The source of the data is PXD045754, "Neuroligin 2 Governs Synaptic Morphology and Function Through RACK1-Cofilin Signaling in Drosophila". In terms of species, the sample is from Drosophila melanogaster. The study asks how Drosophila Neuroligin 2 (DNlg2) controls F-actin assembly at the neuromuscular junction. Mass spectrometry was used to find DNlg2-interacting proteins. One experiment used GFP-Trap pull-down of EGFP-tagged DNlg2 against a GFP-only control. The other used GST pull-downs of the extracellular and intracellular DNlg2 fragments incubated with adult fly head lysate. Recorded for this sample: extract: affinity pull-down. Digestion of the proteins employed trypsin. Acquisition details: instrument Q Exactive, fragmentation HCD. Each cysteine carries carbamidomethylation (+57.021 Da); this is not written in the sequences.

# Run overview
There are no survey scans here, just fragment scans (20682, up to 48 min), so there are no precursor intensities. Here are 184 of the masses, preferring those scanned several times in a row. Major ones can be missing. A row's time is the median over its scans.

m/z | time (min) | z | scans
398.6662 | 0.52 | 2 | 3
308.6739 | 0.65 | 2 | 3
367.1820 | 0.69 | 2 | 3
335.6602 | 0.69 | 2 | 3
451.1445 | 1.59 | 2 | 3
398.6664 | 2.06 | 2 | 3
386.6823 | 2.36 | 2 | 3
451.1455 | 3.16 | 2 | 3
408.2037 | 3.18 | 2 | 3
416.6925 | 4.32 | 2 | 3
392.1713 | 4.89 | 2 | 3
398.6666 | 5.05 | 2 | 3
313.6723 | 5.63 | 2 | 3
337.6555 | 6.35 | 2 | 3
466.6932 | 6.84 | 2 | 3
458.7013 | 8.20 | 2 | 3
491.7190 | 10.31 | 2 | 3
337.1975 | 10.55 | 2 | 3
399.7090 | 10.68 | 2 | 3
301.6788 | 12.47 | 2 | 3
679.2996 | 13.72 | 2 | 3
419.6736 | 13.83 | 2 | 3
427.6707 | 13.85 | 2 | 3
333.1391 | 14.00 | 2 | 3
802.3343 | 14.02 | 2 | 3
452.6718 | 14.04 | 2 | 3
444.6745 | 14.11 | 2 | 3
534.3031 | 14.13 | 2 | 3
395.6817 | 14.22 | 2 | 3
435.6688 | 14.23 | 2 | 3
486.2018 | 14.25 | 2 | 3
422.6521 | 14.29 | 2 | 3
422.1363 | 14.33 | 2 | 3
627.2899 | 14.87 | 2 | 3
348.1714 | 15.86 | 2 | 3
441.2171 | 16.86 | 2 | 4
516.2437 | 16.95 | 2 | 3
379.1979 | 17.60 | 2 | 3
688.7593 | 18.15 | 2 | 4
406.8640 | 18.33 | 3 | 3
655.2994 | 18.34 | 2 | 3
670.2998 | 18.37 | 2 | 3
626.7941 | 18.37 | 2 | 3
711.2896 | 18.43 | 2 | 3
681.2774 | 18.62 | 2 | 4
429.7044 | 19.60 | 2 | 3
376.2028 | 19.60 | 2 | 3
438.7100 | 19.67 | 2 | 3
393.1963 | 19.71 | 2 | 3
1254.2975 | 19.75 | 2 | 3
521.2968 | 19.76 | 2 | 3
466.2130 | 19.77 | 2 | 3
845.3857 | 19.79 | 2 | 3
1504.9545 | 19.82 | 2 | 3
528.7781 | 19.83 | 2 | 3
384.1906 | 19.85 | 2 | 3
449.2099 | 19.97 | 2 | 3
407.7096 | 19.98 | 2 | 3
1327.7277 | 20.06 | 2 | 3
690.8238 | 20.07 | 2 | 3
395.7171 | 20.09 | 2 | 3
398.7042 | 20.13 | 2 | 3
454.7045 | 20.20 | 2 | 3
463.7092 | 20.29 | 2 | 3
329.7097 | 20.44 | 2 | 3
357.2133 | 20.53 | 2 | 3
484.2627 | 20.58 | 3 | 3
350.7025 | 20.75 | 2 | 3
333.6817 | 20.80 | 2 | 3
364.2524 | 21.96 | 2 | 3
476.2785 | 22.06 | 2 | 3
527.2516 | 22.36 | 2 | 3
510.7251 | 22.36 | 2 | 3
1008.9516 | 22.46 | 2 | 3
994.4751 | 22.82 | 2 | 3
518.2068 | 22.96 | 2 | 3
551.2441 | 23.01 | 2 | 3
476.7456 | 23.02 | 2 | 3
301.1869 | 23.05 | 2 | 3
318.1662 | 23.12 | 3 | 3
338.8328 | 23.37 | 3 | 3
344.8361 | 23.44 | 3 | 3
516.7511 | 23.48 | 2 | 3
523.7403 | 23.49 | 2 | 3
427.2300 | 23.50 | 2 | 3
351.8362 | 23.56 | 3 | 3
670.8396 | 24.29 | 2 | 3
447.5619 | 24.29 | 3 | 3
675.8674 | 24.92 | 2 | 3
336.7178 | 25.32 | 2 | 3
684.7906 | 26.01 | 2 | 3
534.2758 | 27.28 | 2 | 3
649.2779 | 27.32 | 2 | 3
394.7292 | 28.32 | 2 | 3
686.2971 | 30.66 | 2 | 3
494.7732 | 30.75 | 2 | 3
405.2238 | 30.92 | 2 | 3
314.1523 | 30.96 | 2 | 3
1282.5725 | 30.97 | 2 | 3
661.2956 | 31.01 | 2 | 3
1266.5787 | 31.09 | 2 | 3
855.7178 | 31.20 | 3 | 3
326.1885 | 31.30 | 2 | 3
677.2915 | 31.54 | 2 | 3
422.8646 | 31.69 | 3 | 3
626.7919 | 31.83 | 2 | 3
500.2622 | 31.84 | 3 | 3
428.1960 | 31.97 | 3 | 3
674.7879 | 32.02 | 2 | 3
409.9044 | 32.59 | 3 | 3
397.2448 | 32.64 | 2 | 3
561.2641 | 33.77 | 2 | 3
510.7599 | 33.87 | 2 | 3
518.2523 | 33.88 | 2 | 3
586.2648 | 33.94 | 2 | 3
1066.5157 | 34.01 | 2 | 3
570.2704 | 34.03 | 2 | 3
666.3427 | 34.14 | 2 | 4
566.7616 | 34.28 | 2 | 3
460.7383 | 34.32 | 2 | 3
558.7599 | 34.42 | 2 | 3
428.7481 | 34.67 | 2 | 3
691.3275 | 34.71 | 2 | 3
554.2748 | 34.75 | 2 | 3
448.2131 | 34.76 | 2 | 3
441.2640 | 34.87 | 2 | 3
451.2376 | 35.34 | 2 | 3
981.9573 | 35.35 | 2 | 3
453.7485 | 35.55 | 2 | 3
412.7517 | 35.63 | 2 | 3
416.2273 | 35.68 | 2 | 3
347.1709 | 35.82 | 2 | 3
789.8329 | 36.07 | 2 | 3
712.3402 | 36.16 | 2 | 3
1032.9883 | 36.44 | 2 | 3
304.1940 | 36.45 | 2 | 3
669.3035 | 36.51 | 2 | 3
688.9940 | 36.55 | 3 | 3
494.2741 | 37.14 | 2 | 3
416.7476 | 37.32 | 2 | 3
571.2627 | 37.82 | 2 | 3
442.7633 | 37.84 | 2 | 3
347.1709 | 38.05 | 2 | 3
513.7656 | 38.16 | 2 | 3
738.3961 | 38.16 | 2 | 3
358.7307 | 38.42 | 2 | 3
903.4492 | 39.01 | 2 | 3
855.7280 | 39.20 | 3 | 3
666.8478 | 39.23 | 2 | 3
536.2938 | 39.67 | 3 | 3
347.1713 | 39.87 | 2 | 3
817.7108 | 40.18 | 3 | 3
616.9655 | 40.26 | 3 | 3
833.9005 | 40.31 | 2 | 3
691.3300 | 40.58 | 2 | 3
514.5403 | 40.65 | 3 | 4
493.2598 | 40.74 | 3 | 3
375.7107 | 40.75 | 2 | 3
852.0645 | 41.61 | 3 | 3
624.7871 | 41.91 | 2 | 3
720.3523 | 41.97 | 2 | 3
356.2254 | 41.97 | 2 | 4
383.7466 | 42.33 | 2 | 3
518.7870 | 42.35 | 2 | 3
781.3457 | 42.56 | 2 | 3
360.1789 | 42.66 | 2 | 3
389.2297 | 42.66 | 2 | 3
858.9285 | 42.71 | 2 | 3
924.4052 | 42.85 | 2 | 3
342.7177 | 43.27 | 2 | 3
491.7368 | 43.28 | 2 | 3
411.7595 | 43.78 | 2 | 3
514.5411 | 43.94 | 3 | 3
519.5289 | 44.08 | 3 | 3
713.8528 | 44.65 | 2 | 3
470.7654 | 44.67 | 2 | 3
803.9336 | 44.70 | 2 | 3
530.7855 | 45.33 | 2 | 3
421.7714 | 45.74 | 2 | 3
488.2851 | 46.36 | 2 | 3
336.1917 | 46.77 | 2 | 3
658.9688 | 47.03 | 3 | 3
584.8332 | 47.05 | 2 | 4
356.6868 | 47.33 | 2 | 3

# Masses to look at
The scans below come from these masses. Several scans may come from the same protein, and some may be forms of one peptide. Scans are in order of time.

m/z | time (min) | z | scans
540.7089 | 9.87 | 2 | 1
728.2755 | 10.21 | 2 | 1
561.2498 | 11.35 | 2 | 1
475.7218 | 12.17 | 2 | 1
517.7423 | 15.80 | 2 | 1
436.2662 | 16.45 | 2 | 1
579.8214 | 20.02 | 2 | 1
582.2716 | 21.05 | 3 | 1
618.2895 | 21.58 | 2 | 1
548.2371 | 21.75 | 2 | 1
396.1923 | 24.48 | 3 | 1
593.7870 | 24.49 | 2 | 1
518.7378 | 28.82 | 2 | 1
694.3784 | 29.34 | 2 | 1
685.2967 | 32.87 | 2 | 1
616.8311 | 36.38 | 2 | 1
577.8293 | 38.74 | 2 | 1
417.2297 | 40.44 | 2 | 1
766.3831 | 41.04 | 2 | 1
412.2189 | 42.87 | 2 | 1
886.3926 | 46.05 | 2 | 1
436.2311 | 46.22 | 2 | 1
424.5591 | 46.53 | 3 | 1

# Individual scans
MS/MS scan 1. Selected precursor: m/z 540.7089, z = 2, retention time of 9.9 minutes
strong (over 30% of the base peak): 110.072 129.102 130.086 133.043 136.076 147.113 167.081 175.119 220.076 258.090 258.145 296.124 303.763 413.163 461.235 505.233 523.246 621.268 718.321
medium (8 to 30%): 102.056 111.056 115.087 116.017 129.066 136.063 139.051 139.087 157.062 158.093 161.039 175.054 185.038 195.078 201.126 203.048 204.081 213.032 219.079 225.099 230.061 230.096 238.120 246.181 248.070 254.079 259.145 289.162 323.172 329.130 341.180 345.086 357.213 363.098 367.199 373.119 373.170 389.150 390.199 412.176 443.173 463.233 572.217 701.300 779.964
Peak identities: 147.11 y1, 390.20 y3, 461.24 y4, 621.27 y5, 718.32 y6, 248.07 b2, 363.10 b3, 129.10 y1-H2O, 130.09 y1-NH3, 258.15 y2-H2O, 373.17 y3-NH3, 701.30 y6-NH3, 230.06 b2-H2O, 345.09 b3-H2O, 133.04 a1, 220.08 a2, 329.13 int(PCA), 373.12 int(DPC), 443.17 int(PCAN), 572.22 int(PCANE), 102.06 imm. E
Candidates, best first:
1. CSDPCANEK | 99%
From: Dumpy, isoform Q (dpy, M9PB30)

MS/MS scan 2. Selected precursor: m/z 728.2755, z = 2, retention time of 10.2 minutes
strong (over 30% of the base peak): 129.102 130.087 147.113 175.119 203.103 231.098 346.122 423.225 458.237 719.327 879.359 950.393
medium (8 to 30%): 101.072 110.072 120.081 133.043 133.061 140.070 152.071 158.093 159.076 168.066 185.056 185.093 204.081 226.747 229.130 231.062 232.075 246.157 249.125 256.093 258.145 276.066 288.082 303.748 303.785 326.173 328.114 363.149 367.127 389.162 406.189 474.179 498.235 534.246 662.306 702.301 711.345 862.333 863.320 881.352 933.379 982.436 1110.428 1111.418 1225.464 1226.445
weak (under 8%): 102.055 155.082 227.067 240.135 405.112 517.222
Peak identities: 175.12 y1, 246.16 y2, 406.19 y3, 534.25 y4, 662.31 y5, 719.33 y6, 879.36 y7, 950.39 y8, 1110.43 y9, 1225.46 y10, 231.10 b2, 346.12 b3, 158.09 y1-NH3, 229.13 y2-NH3, 389.16 y3-NH3, 517.22 y4-NH3, 702.30 y6-NH3, 862.33 y7-NH3, 933.38 y8-NH3, 328.11 b3-H2O, 203.10 a2, 204.08 int(CA-CO), 232.08 int(CA), 276.07 int(DC), 474.18 int(CGQQ), 101.07 imm. Q, 102.06 imm. E, 133.04 imm. C(cam)
Candidates, best first:
1. TEDCACGQQCAR | 99%
From: Dumpy, isoform Q (dpy, M9PB30)

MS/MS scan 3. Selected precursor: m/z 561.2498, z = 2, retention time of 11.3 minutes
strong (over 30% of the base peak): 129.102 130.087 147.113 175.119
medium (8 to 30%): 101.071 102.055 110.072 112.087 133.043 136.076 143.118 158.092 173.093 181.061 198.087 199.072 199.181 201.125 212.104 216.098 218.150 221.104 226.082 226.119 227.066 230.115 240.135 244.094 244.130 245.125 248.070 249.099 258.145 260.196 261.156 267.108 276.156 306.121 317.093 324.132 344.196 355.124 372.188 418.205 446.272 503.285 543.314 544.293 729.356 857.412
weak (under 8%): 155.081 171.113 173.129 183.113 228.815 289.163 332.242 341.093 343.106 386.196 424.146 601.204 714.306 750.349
Peak identities: 147.11 y1, 261.16 y2, 503.29 y4, 750.35 y6, 244.09 b2, 129.10 y1-H2O, 130.09 y1-NH3, 244.13 y2-NH3, 372.19 y3-H2O, 226.08 b2-H2O, 227.07 b2-NH3, 355.12 b3-NH3, 601.20 b5-H2O, 101.07 a1, 216.10 a2, 102.06 imm. E, 133.04 imm. C(cam)
Candidates, best first:
1. QDQSCIENK | 99%
From: Dumpy, isoform Q (dpy, M9PB30)

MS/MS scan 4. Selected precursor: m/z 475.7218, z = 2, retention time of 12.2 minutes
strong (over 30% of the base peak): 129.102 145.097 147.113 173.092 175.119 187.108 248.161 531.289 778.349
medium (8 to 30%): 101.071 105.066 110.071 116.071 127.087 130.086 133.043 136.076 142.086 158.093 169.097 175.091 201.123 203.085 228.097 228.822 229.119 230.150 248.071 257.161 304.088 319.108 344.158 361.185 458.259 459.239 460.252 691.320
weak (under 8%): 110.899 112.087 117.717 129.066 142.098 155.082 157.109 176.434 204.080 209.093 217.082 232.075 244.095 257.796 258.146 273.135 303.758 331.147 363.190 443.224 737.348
Peak identities: 175.12 y1, 361.19 y3, 460.25 y4, 531.29 y5, 691.32 y6, 778.35 y7, 173.09 b2, 157.11 y1-H2O, 158.09 y1-NH3, 344.16 y3-NH3, 443.22 y4-NH3, 155.08 b2-H2O, 145.10 a2, 204.08 int(CA-CO), 232.08 int(CA), 248.07 int(SC), 319.11 int(ASC), 331.15 int(CAV), 112.09 imm. R-NH3, 133.04 imm. C(cam)
Candidates, best first:
1. TASCAVGER | 99%
From: Dumpy, isoform Q (dpy, M9PB30)

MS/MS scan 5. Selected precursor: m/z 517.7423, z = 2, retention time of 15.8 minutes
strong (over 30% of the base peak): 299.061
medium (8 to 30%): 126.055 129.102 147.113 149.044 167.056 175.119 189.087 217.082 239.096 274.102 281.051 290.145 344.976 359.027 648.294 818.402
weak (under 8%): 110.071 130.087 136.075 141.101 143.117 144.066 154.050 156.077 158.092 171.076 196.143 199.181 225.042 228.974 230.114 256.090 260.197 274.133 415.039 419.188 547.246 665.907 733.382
Peak identities: 175.12 y1, 290.15 y2, 419.19 y3, 547.25 y4, 648.29 y5, 818.40 y7, 217.08 b2, 274.10 b3, 158.09 y1-NH3, 256.09 b3-H2O, 189.09 a2
Candidates, best first:
1. SEGLTQEDR | 99%
From: RE01528p (Dmel\CG4563, Q9W171)

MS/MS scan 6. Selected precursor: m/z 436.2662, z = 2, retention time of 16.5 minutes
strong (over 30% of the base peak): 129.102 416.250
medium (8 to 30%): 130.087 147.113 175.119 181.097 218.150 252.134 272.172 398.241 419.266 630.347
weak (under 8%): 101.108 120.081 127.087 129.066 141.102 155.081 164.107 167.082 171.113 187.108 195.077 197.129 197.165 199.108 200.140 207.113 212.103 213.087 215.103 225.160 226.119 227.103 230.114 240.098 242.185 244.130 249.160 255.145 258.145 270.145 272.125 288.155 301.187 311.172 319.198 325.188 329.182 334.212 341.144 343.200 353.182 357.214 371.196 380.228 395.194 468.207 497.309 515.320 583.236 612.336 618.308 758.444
Peak identities: 147.11 y1, 218.15 y2, 319.20 y3, 416.25 y4, 515.32 y5, 630.35 y6, 758.44 y7, 242.19 b2, 357.21 b3, 129.10 y1-H2O, 130.09 y1-NH3, 200.14 y2-H2O, 301.19 y3-H2O, 398.24 y4-H2O, 497.31 y5-H2O, 249.16 y5-H2O 2+, 612.34 y6-H2O, 225.16 b2-NH3, 252.13 int(PTA-H2O), 270.15 int(PTA), 343.20 int(KDV), 101.11 imm. K
Candidates, best first:
1. LKDVPTAK | 99%
From: Glutamate dehydrogenase, mitochondrial (Gdh, P54385)

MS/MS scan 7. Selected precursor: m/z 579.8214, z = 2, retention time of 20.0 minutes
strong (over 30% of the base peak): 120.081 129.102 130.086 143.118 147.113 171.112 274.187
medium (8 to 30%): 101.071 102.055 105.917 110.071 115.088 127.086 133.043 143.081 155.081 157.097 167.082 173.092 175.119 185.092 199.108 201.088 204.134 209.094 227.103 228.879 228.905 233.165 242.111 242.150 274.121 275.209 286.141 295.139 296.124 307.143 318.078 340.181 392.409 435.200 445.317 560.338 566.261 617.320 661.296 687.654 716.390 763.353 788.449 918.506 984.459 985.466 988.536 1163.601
Peak identities: 147.11 y1, 275.21 y2, 445.32 y4, 560.34 y5, 788.45 y7, 988.54 y9, 171.11 b2, 242.15 b3, 129.10 y1-H2O, 130.09 y1-NH3, 143.12 a2, 286.14 int(VDA), 102.06 imm. E
Candidates, best first:
1. VAAEEVDAVKK | 99%
From: Anon1A4 (Df31, O16043)

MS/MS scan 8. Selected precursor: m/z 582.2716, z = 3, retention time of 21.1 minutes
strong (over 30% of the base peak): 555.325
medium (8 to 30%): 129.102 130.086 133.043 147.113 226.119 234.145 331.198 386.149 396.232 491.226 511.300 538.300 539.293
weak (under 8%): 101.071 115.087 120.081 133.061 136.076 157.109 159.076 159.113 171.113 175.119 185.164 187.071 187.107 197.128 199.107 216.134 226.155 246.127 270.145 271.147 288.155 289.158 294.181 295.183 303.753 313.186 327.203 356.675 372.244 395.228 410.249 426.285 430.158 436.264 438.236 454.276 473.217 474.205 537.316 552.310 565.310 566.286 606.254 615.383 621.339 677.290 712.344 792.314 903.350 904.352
Peak identities: 147.11 y1, 234.15 y2, 331.20 y3, 491.23 y4, 606.25 y5, 677.29 y6, 792.31 y7, 199.11 b2, 327.20 b3, 552.31 b5, 712.34 b6, 356.68 b6 2+, 129.10 y1-H2O, 130.09 y1-NH3, 216.13 y2-H2O, 313.19 y3-H2O, 473.22 y4-H2O, 474.21 y4-NH3, 903.35 y8-NH3, 171.11 a2, 386.15 int(PQC), 430.16 int(QDAD), 101.07 imm. Q, 133.04 imm. C(cam)
Candidates, best first:
1. TPKPQCIQDADCPSK | 99%
From: Dumpy, isoform Q (dpy, M9PB30)

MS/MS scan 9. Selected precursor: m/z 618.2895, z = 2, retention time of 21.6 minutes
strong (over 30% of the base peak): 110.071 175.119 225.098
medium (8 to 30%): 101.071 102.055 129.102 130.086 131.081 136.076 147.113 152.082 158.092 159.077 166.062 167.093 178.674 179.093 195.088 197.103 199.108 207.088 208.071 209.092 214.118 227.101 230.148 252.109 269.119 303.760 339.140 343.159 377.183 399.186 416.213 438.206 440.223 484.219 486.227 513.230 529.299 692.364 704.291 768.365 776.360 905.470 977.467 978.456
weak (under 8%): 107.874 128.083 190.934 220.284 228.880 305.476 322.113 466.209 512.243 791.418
Peak identities: no ion series assigned
Candidates, best first: no reliable match

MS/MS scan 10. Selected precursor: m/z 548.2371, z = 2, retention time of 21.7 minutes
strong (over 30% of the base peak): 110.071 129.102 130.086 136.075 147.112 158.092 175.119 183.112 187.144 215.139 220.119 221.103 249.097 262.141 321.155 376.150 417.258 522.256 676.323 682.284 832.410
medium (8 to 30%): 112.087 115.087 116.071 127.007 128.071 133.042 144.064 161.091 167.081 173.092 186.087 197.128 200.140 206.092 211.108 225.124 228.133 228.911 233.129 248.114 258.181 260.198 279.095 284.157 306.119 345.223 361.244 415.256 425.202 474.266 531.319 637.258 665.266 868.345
Peak identities: 147.11 y1, 262.14 y2, 425.20 y3, 522.26 y4, 682.28 y5, 868.35 y7, 228.13 b2, 129.10 y1-H2O, 130.09 y1-NH3, 211.11 b2-NH3, 200.14 a2, 376.15 int(PYD), 133.04 imm. C(cam), 136.08 imm. Y
Candidates, best first:
1. INADCPYDK | 85%
From: Dumpy, isoform Q (dpy, M9PB30)

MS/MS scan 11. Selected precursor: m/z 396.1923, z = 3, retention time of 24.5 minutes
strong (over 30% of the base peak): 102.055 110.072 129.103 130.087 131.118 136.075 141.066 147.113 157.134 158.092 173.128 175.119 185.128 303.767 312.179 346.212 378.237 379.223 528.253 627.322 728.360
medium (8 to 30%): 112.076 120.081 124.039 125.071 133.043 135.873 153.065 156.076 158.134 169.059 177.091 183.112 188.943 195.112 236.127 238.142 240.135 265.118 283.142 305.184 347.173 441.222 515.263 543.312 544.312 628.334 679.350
Peak identities: 175.12 y1, 312.18 y2, 441.22 y3, 528.25 y4, 627.32 y5, 169.06 b2-NH3, 158.09 a2, 102.06 imm. E, 110.07 imm. H, 133.04 imm. C(cam)
Candidates, best first:
1. NALCTVSEHR | 99%
From: Dumpy, isoform Q (dpy, M9PB30)

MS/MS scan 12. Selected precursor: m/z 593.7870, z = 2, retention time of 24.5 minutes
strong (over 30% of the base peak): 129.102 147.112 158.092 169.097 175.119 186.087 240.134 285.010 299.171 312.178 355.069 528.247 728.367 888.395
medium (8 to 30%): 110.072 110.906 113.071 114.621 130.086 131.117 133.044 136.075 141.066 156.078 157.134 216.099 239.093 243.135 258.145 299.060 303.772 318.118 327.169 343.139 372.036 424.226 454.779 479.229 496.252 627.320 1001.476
Same neutral mass as scan 11, in a different charge state and at about the same time. Recurring here: that scan's y1, y2, y4 and y5.
Peak identities: 175.12 y1, 312.18 y2, 528.25 y4, 627.32 y5, 728.37 y6, 888.40 y7, 1001.48 y8, 186.09 b2, 299.17 b3, 158.09 a2, 110.07 imm. H, 133.04 imm. C(cam)
Candidates, best first:
1. NALCTVSEHR | 99%
From: Dumpy, isoform Q (dpy, M9PB30)

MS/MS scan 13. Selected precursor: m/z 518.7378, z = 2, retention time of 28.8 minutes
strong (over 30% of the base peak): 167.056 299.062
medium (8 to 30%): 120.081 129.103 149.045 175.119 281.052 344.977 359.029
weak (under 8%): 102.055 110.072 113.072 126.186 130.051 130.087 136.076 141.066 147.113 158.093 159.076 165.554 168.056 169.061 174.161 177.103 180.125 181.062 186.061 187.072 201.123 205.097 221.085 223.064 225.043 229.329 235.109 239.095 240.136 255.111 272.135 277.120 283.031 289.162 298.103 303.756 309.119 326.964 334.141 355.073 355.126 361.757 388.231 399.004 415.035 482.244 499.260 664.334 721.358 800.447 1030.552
Peak identities: 175.12 y1, 289.16 y2, 388.23 y3, 721.36 y6, 187.07 b2, 158.09 y1-NH3, 272.14 y2-NH3, 499.26 y4-H2O, 169.06 b2-H2O, 298.10 b3-H2O, 355.13 b4-H2O, 102.06 a1, 159.08 a2, 334.14 int(EGF), 120.08 imm. F
Candidates, best first:
1. EGEGFEVNR | 99%
From: Tyrosine--tRNA ligase (TyrRS, Q9VV60)

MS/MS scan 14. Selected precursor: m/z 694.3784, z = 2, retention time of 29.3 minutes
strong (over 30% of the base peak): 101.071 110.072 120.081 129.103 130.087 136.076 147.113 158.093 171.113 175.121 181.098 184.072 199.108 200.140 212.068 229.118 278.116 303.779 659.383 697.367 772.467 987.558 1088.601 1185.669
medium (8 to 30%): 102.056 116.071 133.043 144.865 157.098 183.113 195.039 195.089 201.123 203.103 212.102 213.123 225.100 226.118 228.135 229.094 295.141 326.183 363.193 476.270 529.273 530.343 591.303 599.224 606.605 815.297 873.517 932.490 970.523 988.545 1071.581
Peak identities: 175.12 y1, 530.34 y4, 659.38 y5, 772.47 y6, 873.52 y7, 987.56 y8, 1088.60 y9, 1185.67 y10, 203.10 b2, 158.09 y1-NH3, 970.52 y8-NH3, 1071.58 y9-NH3, 102.06 imm. E
Candidates, best first:
1. TTPTNTLELNKR | 99%
From: LD44914p (Dmel\CG1635, Q95TK5)

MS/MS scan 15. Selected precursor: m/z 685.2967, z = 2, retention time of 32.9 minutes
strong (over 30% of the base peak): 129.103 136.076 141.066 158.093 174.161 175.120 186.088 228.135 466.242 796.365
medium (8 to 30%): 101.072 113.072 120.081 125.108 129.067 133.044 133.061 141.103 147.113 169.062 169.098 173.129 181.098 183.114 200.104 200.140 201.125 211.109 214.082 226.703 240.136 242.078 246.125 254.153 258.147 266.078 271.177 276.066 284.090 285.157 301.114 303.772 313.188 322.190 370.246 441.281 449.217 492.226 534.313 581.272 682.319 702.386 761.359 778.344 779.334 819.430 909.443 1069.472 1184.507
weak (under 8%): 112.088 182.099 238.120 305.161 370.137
Peak identities: 175.12 y1, 322.19 y2, 466.24 y4, 581.27 y5, 682.32 y6, 796.37 y7, 909.44 y8, 1069.47 y9, 1184.51 y10, 186.09 b2, 301.11 b3, 305.16 y2-NH3, 449.22 y4-NH3, 778.34 y7-H2O, 779.33 y7-NH3, 169.06 b2-NH3, 284.09 b3-NH3, 158.09 a2, 200.14 int(LN-CO), 228.14 int(LN), 276.07 int(DC), 112.09 imm. R-NH3, 120.08 imm. F, 133.04 imm. C(cam)
Candidates, best first:
1. NADCLNTDGSFR | 99%
From: Dumpy, isoform Q (dpy, M9PB30)

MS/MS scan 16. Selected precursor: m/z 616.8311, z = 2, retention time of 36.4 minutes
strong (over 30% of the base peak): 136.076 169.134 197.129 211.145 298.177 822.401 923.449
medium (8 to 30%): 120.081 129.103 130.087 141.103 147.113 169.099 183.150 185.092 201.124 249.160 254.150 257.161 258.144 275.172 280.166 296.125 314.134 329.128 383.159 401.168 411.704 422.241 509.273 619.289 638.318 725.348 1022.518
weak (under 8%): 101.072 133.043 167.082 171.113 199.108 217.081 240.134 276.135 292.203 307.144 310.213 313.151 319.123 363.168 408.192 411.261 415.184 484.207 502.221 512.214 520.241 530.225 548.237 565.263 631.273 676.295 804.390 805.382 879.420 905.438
Peak identities: 147.11 y1, 275.17 y2, 422.24 y3, 509.27 y4, 638.32 y5, 725.35 y6, 822.40 y7, 411.70 y7 2+, 923.45 y8, 1022.52 y9, 211.15 b2, 310.21 b3, 411.26 b4, 129.10 y1-H2O, 130.09 y1-NH3, 257.16 y2-H2O, 258.14 y2-NH3, 804.39 y7-H2O, 805.38 y7-NH3, 905.44 y8-H2O, 292.20 b3-H2O, 183.15 a2, 280.17 int(PVT-H2O), 296.13 int(PSE-H2O), 298.18 int(PVT), 314.13 int(PSE), 363.17 int(SFQ), 401.17 int(PSES), 415.18 int(TPSE), 548.24 int(PSESF), 676.30 int(PSESFQ), 101.07 imm. Q, 120.08 imm. F
Candidates, best first:
1. IPVTPSESFQK | 99%
From: Glutamate dehydrogenase, mitochondrial (Gdh, P54385)

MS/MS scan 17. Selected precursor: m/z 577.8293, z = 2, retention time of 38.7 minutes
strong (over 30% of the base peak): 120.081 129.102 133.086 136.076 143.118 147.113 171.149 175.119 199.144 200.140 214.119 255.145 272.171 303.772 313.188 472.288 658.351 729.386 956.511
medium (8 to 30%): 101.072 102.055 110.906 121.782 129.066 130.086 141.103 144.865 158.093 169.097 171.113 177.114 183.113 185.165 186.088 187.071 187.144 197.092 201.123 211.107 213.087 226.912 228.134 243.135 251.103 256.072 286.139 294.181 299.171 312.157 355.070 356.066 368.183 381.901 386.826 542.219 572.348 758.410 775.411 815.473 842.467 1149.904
Peak identities: 175.12 y1, 272.17 y2, 472.29 y4, 658.35 y6, 729.39 y7, 842.47 y8, 956.51 y9, 199.14 b2, 313.19 b3, 158.09 y1-NH3, 255.15 y2-NH3, 171.15 a2, 299.17 int(NLA), 102.06 imm. E
Candidates, best first:
1. VVNLAGETVPR | 99%
From: Dumpy, isoform Q (dpy, M9PB30)

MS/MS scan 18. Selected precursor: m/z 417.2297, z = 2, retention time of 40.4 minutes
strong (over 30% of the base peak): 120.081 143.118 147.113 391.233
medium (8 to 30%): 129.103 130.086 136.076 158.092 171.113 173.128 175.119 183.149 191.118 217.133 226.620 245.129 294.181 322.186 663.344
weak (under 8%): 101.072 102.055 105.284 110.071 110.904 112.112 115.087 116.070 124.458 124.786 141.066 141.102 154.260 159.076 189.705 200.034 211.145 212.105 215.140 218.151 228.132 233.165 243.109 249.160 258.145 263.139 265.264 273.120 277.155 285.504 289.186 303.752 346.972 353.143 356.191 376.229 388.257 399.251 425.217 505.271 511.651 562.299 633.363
Peak identities: 147.11 y1, 294.18 y2, 391.23 y3, 505.27 y4, 562.30 y5, 663.34 y6, 171.11 b2, 129.10 y1-H2O, 130.09 y1-NH3, 277.16 y2-NH3, 425.22 b5-H2O, 143.12 a2, 141.07 int(TG-H2O), 159.08 int(TG), 215.14 int(LT), 217.13 int(PF-CO), 245.13 int(PF), 273.12 int(TGN), 120.08 imm. F
Candidates, best first:
1. GLTGNPFK | 99%
From: Dumpy, isoform Q (dpy, M9PB30)

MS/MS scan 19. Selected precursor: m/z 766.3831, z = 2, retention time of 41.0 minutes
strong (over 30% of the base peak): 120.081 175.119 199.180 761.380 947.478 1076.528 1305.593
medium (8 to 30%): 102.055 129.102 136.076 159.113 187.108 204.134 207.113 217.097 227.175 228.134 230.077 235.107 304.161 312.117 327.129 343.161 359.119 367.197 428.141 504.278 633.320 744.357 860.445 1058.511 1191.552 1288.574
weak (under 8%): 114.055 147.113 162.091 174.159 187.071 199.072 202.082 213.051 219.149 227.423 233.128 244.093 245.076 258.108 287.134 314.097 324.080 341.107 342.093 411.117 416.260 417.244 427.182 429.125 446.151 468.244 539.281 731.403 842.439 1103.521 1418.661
Peak identities: 175.12 y1, 304.16 y2, 417.24 y3, 504.28 y4, 633.32 y5, 761.38 y6, 860.45 y7, 947.48 y8, 1076.53 y9, 1191.55 y10, 1305.59 y11, 1418.66 y12, 227.18 b2, 287.13 y2-NH3, 744.36 y6-NH3, 842.44 y7-H2O, 1058.51 y9-H2O, 1288.57 y11-NH3, 199.18 a2, 159.11 int(SV-CO), 187.11 int(SV), 202.08 int(ND-CO), 228.13 int(IN), 230.08 int(ND), 245.08 int(DE), 258.11 int(QE), 341.11 int(NDE-H2O), 343.16 int(IND), 359.12 int(NDE), 446.15 int(NDES), 102.06 imm. E
Candidates, best first:
1. IINDESVQESLER | 99%
From: Glutamate dehydrogenase, mitochondrial (Gdh, P54385)

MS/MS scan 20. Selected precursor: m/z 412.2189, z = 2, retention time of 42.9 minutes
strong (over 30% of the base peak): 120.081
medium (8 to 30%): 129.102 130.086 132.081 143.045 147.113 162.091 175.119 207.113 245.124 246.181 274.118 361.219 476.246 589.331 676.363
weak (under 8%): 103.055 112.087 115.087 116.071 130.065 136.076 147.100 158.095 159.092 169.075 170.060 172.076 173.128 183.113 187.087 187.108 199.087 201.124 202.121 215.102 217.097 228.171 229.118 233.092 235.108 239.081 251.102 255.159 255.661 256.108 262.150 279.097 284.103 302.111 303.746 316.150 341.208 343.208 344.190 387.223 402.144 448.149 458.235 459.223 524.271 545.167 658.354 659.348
Peak identities: 175.12 y1, 262.15 y2, 361.22 y3, 476.25 y4, 589.33 y5, 676.36 y6, 235.11 b2, 245.12 y2-NH3, 343.21 y3-H2O, 344.19 y3-NH3, 458.24 y4-H2O, 459.22 y4-NH3, 658.35 y6-H2O, 217.10 b2-H2O, 207.11 a2, 173.13 int(SL-CO), 183.11 int(SL-H2O), 187.11 int(VS), 201.12 int(SL), 215.10 int(DV), 229.12 int(LD), 316.15 int(SLD), 112.09 imm. R-NH3, 120.08 imm. F
Candidates, best first:
1. FSLDVSR | 99%
From: Glutamate dehydrogenase, mitochondrial (Gdh, P54385)

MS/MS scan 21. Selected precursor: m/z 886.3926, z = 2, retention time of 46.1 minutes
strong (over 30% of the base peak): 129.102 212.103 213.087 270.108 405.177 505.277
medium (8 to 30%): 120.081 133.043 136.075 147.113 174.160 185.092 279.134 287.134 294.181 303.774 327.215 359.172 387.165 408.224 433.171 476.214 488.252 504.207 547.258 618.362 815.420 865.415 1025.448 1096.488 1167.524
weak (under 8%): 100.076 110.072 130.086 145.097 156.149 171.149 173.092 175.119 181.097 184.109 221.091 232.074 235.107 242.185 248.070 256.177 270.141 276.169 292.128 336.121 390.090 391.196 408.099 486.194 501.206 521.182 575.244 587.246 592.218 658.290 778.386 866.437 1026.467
Peak identities: 147.11 y1, 294.18 y2, 408.22 y3, 505.28 y4, 618.36 y5, 778.39 y6, 865.42 y7, 1025.45 y8, 1096.49 y9, 1167.52 y10, 173.09 b2, 270.14 b3, 129.10 y1-H2O, 130.09 y1-NH3, 276.17 y2-H2O, 391.20 y3-NH3, 488.25 y4-NH3, 587.25 b6-H2O, 658.29 b7-H2O, 145.10 a2, 270.11 int(PDG), 292.13 int(GYA), 336.12 int(DGY), 359.17 int(PNF), 390.09 int(CSC-H2O), 408.10 int(CSC), 433.17 int(PDGY), 504.21 int(PDGYA), 521.18 int(CSCL), 575.24 int(PDGYAA), 120.08 imm. F, 133.04 imm. C(cam), 136.08 imm. Y
Candidates, best first:
1. ATPDGYAACSCLPNFK | 99%
From: Dumpy, isoform Q (dpy, M9PB30)

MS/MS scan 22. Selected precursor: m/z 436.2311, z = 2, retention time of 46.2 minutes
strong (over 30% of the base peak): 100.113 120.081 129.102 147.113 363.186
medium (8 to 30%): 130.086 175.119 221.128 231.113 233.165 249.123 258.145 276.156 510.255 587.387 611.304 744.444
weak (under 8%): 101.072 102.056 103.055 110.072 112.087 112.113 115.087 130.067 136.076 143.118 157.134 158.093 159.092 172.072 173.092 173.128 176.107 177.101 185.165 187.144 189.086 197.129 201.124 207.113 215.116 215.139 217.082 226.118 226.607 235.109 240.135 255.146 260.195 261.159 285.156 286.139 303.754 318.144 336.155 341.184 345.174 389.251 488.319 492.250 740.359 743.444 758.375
Peak identities: 147.11 y1, 276.16 y2, 363.19 y3, 510.26 y4, 611.30 y5, 758.38 y6, 261.16 b2, 129.10 y1-H2O, 130.09 y1-NH3, 258.15 y2-H2O, 345.17 y3-H2O, 492.25 y4-H2O, 740.36 y6-H2O, 233.17 a2, 189.09 int(SE-CO), 207.11 int(FS-CO), 217.08 int(SE), 221.13 int(FT-CO), 231.11 int(FT-H2O), 235.11 int(FS), 249.12 int(FT), 318.14 int(TFS-H2O), 336.16 int(TFS), 102.06 imm. E, 120.08 imm. F
Candidates, best first:
1. IFTFSEK | 99%
From: Tyrosine--tRNA ligase (TyrRS, Q9VV60)

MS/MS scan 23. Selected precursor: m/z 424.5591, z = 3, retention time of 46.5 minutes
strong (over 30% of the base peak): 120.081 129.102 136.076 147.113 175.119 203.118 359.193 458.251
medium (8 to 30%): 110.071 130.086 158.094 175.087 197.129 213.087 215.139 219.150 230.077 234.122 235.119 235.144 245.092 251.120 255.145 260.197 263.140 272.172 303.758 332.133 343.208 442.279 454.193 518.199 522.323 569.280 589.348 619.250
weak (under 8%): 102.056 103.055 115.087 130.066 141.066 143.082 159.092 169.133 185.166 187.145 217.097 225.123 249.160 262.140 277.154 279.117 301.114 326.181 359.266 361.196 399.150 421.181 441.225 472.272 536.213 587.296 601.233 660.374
Peak identities: 147.11 y1, 260.20 y2, 359.27 y3, 522.32 y4, 235.12 b2, 421.18 b4, 536.21 b5, 129.10 y1-H2O, 130.09 y1-NH3, 332.13 b3-H2O, 518.20 b5-H2O, 619.25 b6-H2O, 399.15 int(PDAD), 110.07 imm. H, 136.08 imm. Y
Candidates, best first:
1. HPDADTLYVLK | 99%
From: Tyrosine--tRNA ligase (TyrRS, Q9VV60)

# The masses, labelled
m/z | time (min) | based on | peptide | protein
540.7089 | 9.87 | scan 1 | CSDPCANEK | dpy
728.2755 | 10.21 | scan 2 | TEDCACGQQCAR | dpy
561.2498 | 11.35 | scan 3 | QDQSCIENK | dpy
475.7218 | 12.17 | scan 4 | TASCAVGER | dpy
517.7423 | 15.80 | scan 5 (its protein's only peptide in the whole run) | SEGLTQEDR | RE01528p (Q9W171) (rests on one peptide)
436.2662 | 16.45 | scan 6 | LKDVPTAK | Gdh
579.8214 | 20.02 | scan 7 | VAAEEVDAVKK | Df31
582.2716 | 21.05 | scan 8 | TPKPQCIQDADCPSK | dpy
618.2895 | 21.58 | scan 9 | unknown | -
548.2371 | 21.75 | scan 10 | INADCPYDK | dpy
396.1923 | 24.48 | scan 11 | NALCTVSEHR | dpy
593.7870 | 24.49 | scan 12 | NALCTVSEHR | dpy
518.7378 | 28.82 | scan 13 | EGEGFEVNR | TyrRS
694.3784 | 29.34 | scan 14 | TTPTNTLELNKR | LD44914p (Q95TK5)
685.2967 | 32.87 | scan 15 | NADCLNTDGSFR | dpy
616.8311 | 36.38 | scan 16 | IPVTPSESFQK | Gdh
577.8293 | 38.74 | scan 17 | VVNLAGETVPR | dpy
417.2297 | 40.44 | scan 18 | GLTGNPFK | dpy
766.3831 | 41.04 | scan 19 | IINDESVQESLER | Gdh
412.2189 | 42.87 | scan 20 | FSLDVSR | Gdh
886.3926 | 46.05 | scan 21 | ATPDGYAACSCLPNFK | dpy
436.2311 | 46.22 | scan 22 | IFTFSEK | TyrRS
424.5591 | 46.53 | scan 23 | HPDADTLYVLK | TyrRS

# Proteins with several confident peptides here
- Scans 1, 2, 3, 4, 8, 10, 11, 12, 15, 17, 18 and 21: 11 peptides of Dumpy, isoform Q (dpy, M9PB30). These scans cover residues 310-321, 2074-2082, 2155-2163, 3346-3357, 3402-3410, 3415-3424, 8761-8768, 9388-9403, 21324-21332, 21447-21461 and 22610-22620 of its 22949 residues.
- Scans 6, 16, 19 and 20: 4 peptides of Glutamate dehydrogenase, mitochondrial (Gdh, P54385). These scans cover residues 46-53, 143-149, 469-481 and 490-500 of its 562 residues.
- Scans 13, 22 and 23: 3 peptides of Tyrosine--tRNA ligase (TyrRS, Q9VV60). These scans cover residues 190-196, 273-281 and 380-390 of its 525 residues.